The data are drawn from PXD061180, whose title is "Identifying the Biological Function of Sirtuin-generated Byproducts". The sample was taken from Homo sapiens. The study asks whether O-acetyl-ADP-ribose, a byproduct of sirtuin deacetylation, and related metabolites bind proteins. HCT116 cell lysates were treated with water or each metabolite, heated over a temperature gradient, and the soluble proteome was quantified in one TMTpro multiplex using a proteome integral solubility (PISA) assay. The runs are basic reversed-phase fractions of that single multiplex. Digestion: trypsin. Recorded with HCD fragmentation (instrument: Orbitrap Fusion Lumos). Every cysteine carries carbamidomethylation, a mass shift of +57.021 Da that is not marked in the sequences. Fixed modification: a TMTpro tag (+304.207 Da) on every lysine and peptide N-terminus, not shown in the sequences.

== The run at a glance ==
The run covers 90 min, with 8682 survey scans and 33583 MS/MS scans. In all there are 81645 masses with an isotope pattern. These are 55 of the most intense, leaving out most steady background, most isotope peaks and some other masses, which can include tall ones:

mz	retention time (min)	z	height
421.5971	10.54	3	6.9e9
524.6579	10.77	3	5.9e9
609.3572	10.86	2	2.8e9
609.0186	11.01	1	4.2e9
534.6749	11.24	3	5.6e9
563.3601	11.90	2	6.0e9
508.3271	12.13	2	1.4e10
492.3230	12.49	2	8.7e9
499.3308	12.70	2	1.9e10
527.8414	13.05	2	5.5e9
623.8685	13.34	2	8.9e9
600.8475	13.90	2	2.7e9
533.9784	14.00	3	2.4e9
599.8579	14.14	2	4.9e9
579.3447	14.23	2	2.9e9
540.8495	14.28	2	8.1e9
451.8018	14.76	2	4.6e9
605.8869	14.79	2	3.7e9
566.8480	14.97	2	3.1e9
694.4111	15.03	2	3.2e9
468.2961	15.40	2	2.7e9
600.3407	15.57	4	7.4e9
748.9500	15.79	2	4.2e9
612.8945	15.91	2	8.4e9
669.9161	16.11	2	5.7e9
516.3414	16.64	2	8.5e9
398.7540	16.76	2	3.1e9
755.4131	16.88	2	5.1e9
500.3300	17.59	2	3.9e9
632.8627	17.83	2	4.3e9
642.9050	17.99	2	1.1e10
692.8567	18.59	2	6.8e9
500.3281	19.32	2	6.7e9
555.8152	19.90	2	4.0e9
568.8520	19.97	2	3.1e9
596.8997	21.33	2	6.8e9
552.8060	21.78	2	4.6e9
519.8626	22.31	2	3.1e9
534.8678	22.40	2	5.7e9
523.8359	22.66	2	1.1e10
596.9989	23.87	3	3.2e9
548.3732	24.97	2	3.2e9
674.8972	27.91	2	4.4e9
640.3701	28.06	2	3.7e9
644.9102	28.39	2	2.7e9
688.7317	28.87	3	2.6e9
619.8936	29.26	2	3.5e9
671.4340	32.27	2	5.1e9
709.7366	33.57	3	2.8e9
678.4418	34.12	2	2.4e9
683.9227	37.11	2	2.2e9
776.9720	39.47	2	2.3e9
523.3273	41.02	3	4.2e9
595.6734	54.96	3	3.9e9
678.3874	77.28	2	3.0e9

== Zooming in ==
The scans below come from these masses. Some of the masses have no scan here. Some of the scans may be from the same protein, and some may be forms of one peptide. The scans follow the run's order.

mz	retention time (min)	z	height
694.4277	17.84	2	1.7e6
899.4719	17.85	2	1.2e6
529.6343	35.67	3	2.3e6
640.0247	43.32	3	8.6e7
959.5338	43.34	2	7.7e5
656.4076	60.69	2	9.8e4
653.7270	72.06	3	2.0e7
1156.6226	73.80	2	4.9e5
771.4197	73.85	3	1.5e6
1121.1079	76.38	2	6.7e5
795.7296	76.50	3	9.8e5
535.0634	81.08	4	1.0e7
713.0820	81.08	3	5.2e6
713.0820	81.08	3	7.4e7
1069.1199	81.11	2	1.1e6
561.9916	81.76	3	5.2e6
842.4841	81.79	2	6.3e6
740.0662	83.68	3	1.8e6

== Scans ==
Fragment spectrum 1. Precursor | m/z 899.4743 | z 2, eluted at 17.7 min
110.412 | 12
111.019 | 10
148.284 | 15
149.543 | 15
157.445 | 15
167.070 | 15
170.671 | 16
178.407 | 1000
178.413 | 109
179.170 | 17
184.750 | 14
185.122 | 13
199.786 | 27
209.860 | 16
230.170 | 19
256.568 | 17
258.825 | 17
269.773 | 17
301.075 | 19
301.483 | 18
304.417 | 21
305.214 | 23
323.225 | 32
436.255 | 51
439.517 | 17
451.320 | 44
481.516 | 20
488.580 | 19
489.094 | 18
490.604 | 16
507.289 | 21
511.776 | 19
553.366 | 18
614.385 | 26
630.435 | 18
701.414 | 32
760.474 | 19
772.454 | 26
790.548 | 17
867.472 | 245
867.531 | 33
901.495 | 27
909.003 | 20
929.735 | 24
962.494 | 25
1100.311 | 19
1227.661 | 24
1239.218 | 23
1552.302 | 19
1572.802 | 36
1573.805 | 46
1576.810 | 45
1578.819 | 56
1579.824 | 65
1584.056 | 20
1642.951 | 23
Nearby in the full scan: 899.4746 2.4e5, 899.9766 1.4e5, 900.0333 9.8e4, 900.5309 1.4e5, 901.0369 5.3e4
Suggested sequence: MAM[Oxidation]GSVEASYK
Estimated confidence: 90%
Ions assigned: 867.472 -> p-CH4SO++, 436.255 -> b1, 451.320 -> y1, 701.414 -> y3, 901.495 -> y5, 772.454 -> y4, 614.385 -> y2, 962.494 -> b7-CH4SO, 1227.661 -> y9-CH4SO, 305.214 -> whole tag, 507.289 -> b2

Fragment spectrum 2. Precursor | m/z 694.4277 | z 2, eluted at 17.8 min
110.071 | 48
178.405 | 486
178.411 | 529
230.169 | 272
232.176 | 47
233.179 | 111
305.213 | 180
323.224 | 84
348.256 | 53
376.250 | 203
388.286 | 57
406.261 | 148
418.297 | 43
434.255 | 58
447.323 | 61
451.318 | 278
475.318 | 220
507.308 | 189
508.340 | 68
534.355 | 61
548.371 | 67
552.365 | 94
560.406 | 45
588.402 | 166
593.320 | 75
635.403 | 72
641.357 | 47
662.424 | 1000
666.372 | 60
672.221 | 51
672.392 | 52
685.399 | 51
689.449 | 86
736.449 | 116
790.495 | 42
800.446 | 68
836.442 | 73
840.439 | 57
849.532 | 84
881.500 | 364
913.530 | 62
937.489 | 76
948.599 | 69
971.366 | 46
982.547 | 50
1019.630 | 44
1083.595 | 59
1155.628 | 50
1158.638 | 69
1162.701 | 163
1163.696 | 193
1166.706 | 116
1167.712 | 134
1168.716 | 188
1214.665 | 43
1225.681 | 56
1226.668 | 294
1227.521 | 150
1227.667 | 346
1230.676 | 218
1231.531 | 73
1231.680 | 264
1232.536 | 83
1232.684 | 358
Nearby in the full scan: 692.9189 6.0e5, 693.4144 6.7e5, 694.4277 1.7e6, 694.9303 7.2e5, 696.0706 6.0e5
Suggested sequence: AVITTM[Oxidation]K
Estimated confidence: 90%
Ions assigned: 662.424 -> p-CH4SO++, 451.318 -> y1, 475.318 -> b2, 376.250 -> b1, 305.213 -> whole tag, 588.402 -> b3, 736.449 -> y4-CH4SO, 689.449 -> b4, 849.532 -> y5-CH4SO, 635.403 -> y3-CH4SO, 948.599 -> y6-CH4SO, 800.446 -> y4, 913.530 -> y5, 447.323 -> a2, 534.355 -> y2-CH4SO, 348.256 -> a1, 560.406 -> a3, 790.495 -> b5

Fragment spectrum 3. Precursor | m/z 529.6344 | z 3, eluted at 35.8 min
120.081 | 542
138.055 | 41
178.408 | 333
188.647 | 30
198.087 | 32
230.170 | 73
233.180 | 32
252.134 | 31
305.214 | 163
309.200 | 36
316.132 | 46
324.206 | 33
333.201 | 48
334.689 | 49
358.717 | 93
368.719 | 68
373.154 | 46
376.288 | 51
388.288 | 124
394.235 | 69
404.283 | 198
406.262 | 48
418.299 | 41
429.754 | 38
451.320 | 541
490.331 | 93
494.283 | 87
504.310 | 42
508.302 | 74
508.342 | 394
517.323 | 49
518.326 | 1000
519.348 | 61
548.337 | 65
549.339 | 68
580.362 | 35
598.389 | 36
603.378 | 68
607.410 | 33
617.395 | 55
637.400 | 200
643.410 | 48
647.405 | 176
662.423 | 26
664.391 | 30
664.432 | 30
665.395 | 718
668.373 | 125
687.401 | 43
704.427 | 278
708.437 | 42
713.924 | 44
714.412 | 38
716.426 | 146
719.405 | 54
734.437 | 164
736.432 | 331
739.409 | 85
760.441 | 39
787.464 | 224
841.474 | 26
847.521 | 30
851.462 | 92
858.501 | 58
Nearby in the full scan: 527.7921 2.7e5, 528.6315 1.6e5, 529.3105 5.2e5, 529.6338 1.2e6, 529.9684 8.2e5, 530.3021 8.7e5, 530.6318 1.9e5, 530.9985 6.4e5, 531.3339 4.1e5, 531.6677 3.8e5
Suggested sequence: VNFAM[Oxidation]N[Ammonia-loss]VGK
Estimated confidence: 90%
Ions assigned: 518.326 -> b2, 665.395 -> b3, 120.081 -> imm F, 451.320 -> y1, 508.342 -> y2, 736.432 -> b4, 704.427 -> y4, 787.464 -> y5-CH4SO, 637.400 -> a3, 404.283 -> b1, 305.214 -> whole tag, 490.331 -> a2, 851.462 -> y5, 508.302 -> p-CH4SO+++, 858.501 -> y6-CH4SO, 719.405 -> b4-NH3, 376.288 -> a1, 687.401 -> y4-NH3, 708.437 -> a4, 607.410 -> y3

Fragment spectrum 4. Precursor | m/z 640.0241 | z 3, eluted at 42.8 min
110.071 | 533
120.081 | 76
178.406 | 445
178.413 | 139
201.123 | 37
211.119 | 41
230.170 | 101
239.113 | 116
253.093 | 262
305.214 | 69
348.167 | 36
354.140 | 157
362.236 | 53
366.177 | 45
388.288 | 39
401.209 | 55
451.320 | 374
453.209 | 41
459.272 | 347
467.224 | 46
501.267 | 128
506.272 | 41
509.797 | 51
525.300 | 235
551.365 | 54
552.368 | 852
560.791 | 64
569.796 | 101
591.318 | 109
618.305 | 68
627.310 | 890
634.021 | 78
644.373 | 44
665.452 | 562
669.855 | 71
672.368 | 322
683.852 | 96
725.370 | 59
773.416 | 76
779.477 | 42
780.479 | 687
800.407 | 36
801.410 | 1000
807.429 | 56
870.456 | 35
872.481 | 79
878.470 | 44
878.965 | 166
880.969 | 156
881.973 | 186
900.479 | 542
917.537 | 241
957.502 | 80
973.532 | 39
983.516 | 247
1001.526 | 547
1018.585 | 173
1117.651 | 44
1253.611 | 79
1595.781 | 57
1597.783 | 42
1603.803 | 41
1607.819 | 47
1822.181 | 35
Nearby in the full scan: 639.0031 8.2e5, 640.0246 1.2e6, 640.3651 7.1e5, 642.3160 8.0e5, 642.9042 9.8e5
Suggested sequence: GYFEVTHDITK
Estimated confidence: 99%
Ions assigned: 801.410 -> b4, 627.310 -> b8++, 552.368 -> y2, 780.479 -> y4, 665.452 -> y3, 1001.526 -> b6, 900.479 -> b5, 110.071 -> imm H, 451.320 -> y1, 459.272 -> y5++, 672.368 -> b3, 253.093 -> int(HD), 983.516 -> b6-H2O, 917.537 -> y5, 525.300 -> b2, 1018.585 -> y6, 354.140 -> int(THD), 239.113 -> int(TH), 569.796 -> b7++, 683.852 -> b9++, 1253.611 -> b8, 872.481 -> a5, 634.021 -> p-H2O+++, 773.416 -> a4, 120.081 -> imm F, 305.214 -> whole tag, 618.305 -> b8-H2O++, 560.791 -> b7-H2O++, 725.370 -> b10-H2O++, 362.236 -> b1, 509.797 -> y6++, 467.224 -> int(EVTH), 366.177 -> int(HDI), 1117.651 -> y7, 644.373 -> a3, 211.119 -> int(TH-CO), 453.209 -> int(VTHD), 973.532 -> a6, 201.123 -> int(VT)

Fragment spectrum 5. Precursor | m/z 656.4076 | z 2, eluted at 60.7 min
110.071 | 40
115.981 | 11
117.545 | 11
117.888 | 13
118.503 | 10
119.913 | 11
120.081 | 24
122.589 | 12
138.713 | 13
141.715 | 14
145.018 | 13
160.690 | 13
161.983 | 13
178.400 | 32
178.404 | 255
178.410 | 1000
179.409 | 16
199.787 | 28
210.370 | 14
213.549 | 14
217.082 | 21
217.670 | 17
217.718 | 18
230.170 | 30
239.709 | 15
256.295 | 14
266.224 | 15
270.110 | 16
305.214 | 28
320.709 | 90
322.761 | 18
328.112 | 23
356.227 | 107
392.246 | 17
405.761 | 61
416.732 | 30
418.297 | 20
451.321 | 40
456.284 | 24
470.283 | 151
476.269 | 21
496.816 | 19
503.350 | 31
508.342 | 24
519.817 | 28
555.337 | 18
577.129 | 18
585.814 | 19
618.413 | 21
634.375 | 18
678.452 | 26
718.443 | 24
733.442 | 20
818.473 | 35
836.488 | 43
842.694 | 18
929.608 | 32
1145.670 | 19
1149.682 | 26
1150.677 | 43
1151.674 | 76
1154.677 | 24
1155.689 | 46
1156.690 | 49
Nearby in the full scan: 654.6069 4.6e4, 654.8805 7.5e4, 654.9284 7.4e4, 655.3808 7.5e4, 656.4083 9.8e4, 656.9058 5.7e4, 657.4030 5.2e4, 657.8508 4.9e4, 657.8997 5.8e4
Suggested sequence: no peptide assigned

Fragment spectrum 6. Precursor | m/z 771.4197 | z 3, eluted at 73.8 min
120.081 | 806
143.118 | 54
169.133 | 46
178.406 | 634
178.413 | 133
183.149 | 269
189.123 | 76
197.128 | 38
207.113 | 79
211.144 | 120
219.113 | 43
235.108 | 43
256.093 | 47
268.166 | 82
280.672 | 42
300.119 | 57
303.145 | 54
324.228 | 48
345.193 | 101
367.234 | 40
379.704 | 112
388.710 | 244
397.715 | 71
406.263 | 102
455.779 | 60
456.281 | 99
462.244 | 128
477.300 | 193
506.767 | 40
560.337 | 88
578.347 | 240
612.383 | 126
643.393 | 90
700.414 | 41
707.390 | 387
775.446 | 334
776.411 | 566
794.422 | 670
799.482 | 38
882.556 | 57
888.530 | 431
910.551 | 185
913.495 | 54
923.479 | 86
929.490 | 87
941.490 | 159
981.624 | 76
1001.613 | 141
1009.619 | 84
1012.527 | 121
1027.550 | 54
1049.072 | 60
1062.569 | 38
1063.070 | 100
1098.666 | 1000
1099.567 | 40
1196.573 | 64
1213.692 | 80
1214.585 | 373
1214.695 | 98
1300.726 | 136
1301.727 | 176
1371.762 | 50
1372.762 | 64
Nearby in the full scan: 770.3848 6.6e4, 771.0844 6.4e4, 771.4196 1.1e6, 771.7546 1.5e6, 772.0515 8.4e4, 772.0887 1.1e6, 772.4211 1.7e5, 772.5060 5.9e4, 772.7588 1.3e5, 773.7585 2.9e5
Suggested sequence: TATESFASDPILYRPVAVA
Estimated confidence: 99%
Ions assigned: 1098.666 -> y10, 120.081 -> imm F, 794.422 -> b5, 776.411 -> b5-H2O, 888.530 -> y8, 707.390 -> b4, 1214.585 -> b9, 775.446 -> y7, 183.149 -> int(PI-CO), 578.347 -> b3, 477.300 -> b2, 1301.727 -> y12 M+1, 941.490 -> b6, 1001.613 -> y9, 1300.726 -> y12, 612.383 -> y6, 1012.527 -> b7, 211.144 -> int(PI), 406.263 -> b1, 456.281 -> y5, 1214.695 -> y11 M+1, 643.393 -> int(PILYR), 560.337 -> b3-H2O, 923.479 -> b6-H2O, 268.166 -> int(PVA), 1213.692 -> y11, 207.113 -> int(SF-CO), 189.123 -> y2, 1372.762 -> y13 M+1, 1196.573 -> b9-H2O, 300.119 -> int(SDP), 913.495 -> a6, 1371.762 -> y13, 324.228 -> int(PIL), 169.133 -> int(PV-CO), 219.113 -> int(FA), 235.108 -> int(SF), 1099.567 -> b8, 367.234 -> int(PVAV), 197.128 -> int(PV), 1062.569 -> b17++

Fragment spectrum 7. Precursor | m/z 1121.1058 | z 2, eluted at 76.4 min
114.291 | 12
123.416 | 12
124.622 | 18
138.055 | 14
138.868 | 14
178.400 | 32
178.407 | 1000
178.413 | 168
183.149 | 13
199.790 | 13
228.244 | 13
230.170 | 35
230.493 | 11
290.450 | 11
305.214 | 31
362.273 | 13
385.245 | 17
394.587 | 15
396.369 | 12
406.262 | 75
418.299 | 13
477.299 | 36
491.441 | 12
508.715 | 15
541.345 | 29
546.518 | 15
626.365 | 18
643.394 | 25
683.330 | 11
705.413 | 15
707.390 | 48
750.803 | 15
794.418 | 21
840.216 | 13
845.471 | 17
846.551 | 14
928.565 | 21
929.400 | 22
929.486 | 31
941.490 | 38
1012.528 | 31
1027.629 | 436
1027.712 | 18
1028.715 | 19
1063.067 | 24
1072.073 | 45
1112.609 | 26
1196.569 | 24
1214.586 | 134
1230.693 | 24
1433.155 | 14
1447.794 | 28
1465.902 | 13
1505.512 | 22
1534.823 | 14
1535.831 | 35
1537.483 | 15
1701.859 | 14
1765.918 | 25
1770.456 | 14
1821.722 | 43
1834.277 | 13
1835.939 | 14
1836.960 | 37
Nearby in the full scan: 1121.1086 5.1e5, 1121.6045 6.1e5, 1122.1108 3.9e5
Compared with scan 6, the neutral mass is about 71.04 Da lighter. The peaks in common include that scan's b1, b2, b4, b5, b6, b7 and b9. Shifted by that mass: scan 6's y5 to 385.245 (y4 here), y6 to 541.345 (y5 here), y10 to 1027.629 (y9 here).
Suggested sequence: TATESFASDPILYRPVAV
Estimated confidence: 99%
Ions assigned: 1027.629 -> y9, 1214.586 -> b9, 406.262 -> b1, 707.390 -> b4, 941.490 -> b6, 477.299 -> b2, 305.214 -> whole tag, 1012.528 -> b7, 541.345 -> y5, 1447.794 -> y13, 643.394 -> int(PILYR), 1196.569 -> b9-H2O, 794.418 -> b5, 385.245 -> y4, 1534.823 -> y14, 1835.939 -> y17

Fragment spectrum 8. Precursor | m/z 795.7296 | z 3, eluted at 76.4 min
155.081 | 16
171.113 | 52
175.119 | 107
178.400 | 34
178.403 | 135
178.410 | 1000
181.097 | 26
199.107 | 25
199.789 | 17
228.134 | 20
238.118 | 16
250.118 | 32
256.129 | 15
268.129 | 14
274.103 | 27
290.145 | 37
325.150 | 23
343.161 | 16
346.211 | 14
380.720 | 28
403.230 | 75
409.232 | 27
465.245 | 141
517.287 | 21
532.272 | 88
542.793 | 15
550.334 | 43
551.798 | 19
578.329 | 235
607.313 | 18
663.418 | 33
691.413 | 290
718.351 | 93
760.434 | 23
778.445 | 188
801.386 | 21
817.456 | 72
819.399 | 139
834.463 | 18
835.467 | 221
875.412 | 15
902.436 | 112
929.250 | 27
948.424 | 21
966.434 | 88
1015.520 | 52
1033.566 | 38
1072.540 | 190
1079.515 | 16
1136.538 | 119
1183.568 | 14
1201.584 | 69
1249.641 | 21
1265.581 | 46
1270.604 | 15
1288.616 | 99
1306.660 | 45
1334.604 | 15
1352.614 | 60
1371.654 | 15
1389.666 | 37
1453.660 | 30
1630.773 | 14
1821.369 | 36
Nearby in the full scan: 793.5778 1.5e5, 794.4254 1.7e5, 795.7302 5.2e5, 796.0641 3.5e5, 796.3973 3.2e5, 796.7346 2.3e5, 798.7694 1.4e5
Suggested sequence: CLLSGPTSEGLM[Oxidation]TWELDR
Estimated confidence: 99%
Ions assigned: 691.413 -> b3, 578.329 -> b2, 835.467 -> b5, 1072.540 -> y9-CH4SO, 778.445 -> b4, 465.245 -> b1, 819.399 -> y6, 1136.538 -> y9, 902.436 -> y7-CH4SO, 175.119 -> y1, 1288.616 -> y11-CH4SO, 718.351 -> y5, 966.434 -> y7, 532.272 -> y4, 403.230 -> y3, 817.456 -> b5-H2O, 1201.584 -> y10-CH4SO, 1352.614 -> y11, 171.113 -> int(GL), 1015.520 -> y8-CH4SO, 1265.581 -> y10, 1306.660 -> b10, 550.334 -> a2, 1033.566 -> b7, 1389.666 -> y12-CH4SO, 290.145 -> y2, 663.418 -> a3, 1453.660 -> y12, 274.103 -> int(SEG), 181.097 -> int(PT-H2O), 199.107 -> int(PT), 760.434 -> b4-H2O, 948.424 -> y7-H2O, 801.386 -> y6-H2O, 1249.641 -> b9, 155.081 -> int(GP), 238.118 -> int(GPT-H2O), 1079.515 -> y8, 343.161 -> int(SGPT), 1334.604 -> y11-H2O, 256.129 -> int(GPT), 1630.773 -> y15-CH4SO

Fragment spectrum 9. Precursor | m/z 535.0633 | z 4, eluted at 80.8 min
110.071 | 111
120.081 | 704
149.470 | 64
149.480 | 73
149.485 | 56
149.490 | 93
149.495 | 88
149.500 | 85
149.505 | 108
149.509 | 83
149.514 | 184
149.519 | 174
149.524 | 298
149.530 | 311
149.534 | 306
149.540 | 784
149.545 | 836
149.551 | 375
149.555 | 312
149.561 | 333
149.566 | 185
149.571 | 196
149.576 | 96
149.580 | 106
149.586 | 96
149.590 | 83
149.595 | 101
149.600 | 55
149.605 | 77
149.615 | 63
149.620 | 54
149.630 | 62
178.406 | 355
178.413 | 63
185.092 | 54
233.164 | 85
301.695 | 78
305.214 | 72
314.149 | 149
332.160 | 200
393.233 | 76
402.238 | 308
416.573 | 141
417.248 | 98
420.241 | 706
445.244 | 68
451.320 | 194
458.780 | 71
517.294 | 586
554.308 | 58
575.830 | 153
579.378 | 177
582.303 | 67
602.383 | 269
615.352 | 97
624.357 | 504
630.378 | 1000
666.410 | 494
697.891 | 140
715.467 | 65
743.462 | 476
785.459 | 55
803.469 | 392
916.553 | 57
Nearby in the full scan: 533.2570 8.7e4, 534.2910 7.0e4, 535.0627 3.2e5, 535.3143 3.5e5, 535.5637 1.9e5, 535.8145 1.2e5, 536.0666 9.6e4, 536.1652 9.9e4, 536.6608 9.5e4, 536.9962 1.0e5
Suggested sequence: DPILFPSFIHSQK
Estimated confidence: 99%
Ions assigned: 630.378 -> b3, 420.241 -> b1, 120.081 -> imm F, 517.294 -> b2, 624.357 -> y8++, 666.410 -> y3, 743.462 -> b4, 803.469 -> y4, 402.238 -> y4++, 602.383 -> a3, 332.160 -> int(FPS), 451.320 -> y1, 579.378 -> y2, 575.830 -> y7++, 314.149 -> int(FPS-H2O), 416.573 -> y8+++, 697.891 -> y9++, 110.071 -> imm H, 615.352 -> y8-H2O++, 393.233 -> y4-H2O++, 305.214 -> whole tag, 458.780 -> y5++, 445.244 -> int(LFPS), 582.303 -> int(PSFIH), 715.467 -> a4, 916.553 -> y5, 785.459 -> y4-H2O, 185.092 -> int(PS)

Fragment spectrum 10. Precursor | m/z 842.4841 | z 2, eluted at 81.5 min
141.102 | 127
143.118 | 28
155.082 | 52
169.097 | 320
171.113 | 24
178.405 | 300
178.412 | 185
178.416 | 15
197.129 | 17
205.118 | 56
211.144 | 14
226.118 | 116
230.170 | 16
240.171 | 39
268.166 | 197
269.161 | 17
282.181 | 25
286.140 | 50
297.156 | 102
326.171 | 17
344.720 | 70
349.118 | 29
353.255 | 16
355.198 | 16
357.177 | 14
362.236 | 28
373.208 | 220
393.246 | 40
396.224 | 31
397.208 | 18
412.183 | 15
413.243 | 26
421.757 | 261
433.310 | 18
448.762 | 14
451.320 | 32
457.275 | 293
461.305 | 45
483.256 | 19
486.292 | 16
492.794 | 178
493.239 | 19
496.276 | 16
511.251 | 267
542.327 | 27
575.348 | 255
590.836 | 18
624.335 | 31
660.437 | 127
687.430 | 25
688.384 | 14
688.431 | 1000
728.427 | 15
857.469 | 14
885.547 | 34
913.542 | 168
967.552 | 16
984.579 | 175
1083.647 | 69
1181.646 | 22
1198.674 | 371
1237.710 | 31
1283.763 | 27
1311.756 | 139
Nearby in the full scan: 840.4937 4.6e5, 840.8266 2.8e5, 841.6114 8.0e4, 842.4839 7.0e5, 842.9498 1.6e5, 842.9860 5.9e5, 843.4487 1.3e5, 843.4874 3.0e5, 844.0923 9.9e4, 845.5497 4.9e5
Suggested sequence: GVNLPGAAVDLPAVS
Estimated confidence: 99%
Ions assigned: 688.431 -> b4, 1198.674 -> b10, 169.097 -> int(PA), 511.251 -> int(PGAAVD), 575.348 -> b3, 373.208 -> y4, 268.166 -> int(LPG), 984.579 -> b8, 913.542 -> b7, 1311.756 -> b11, 660.437 -> a4, 141.102 -> int(PA-CO), 226.118 -> int(PGA), 297.156 -> int(PGAA), 1083.647 -> b9, 205.118 -> y2, 155.082 -> int(PG), 286.140 -> int(AVD), 461.305 -> b2, 885.547 -> a7, 396.224 -> int(PGAAV), 362.236 -> b1, 143.118 -> int(AV-CO), 1283.763 -> a11, 282.181 -> int(LPA), 171.113 -> int(AV), 1181.646 -> b10-NH3, 397.208 -> int(DLPA), 433.310 -> a2, 326.171 -> int(DLP), 355.198 -> y4-H2O, 486.292 -> y5, 967.552 -> b8-NH3, 211.144 -> int(LP), 357.177 -> int(AAVD)

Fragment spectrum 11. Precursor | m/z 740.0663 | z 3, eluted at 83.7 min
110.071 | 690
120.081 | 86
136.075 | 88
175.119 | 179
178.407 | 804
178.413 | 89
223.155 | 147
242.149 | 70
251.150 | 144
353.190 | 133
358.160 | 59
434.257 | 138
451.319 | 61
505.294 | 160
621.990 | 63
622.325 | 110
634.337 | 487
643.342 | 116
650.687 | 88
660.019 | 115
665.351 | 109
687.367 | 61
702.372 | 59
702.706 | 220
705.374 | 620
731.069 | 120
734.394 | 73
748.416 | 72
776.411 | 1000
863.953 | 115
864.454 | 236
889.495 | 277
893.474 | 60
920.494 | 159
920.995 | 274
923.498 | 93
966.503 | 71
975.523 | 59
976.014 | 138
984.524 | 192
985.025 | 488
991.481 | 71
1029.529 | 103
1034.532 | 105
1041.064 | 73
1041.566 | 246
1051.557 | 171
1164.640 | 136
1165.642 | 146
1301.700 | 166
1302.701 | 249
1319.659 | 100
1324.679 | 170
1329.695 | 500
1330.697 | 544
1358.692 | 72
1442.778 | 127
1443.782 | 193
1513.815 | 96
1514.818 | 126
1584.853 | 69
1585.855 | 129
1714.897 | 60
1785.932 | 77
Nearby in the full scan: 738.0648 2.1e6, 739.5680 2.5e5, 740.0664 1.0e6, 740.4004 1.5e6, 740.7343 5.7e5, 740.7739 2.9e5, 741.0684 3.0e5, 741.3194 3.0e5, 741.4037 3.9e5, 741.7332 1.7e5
Suggested sequence: EAEAAIYHLQLFEE[Dehydrated]LR
Estimated confidence: 40%
Runners-up: EAEAAIYHLQLFE[Dehydrated]ELR - 40%
Too few site-determining ions to place the modification firmly.
Ions assigned for the first candidate: 776.411 -> b5, 110.071 -> imm H, 705.374 -> b4, 1330.697 -> y10 M+1, 1329.695 -> y10, 634.337 -> b3, 889.495 -> b6, 1302.701 -> b9, 1443.782 -> y11 M+1, 175.119 -> y1, 505.294 -> b2, 223.155 -> int(HL-CO), 251.150 -> int(HL), 434.257 -> b1, 1585.855 -> y13 M+1, 1442.778 -> y11, 1514.818 -> y12 M+1, 665.351 -> y10++, 1513.815 -> y12, 136.075 -> imm Y, 120.081 -> imm F, 734.394 -> p-NH3+++, 748.416 -> a5, 242.149 -> int(LQ), 1584.853 -> y13, 687.367 -> b4-H2O

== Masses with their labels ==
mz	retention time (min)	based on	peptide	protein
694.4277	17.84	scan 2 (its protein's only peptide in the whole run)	AVITTM[Oxidation]K	KDSR (rests on one peptide)
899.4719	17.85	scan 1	MAM[Oxidation]GSVEASYK	a variant or close relative of PKM
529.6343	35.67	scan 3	VNFAM[Oxidation]N[Ammonia-loss]VGK	PKM
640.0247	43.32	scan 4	GYFEVTHDITK	CAT
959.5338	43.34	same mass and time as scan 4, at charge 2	GYFEVTHDITK	CAT
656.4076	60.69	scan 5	no label	-
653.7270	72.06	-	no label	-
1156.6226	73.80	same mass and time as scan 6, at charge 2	TATESFASDPILYRPVAVA	PKM
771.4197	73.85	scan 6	TATESFASDPILYRPVAVA	PKM
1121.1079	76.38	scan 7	TATESFASDPILYRPVAV	PKM
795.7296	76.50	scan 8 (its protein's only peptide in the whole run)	CLLSGPTSEGLM[Oxidation]TWELDR	PIGS (rests on one peptide)
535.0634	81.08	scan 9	DPILFPSFIHSQK	CAT
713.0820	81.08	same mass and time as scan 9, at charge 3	DPILFPSFIHSQK	CAT
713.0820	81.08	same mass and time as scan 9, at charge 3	DPILFPSFIHSQK	CAT
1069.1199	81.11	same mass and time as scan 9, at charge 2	DPILFPSFIHSQK	CAT
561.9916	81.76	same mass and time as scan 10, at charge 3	GVNLPGAAVDLPAVS	PKM
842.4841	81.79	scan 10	GVNLPGAAVDLPAVS	PKM
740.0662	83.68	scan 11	EAEAAIYHLQLFEE[Dehydrated]LR (site uncertain)	PKM

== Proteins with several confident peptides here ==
- Scans 1, 3, 6, 7, 10 and 11: 6 peptides of Pyruvate kinase PKM (PKM, P14618) or of its close relatives.
- Scans 4 and 9: 2 peptides of Catalase (CAT, P04040). These scans cover residues 83-93 and 157-169 of its 527 residues.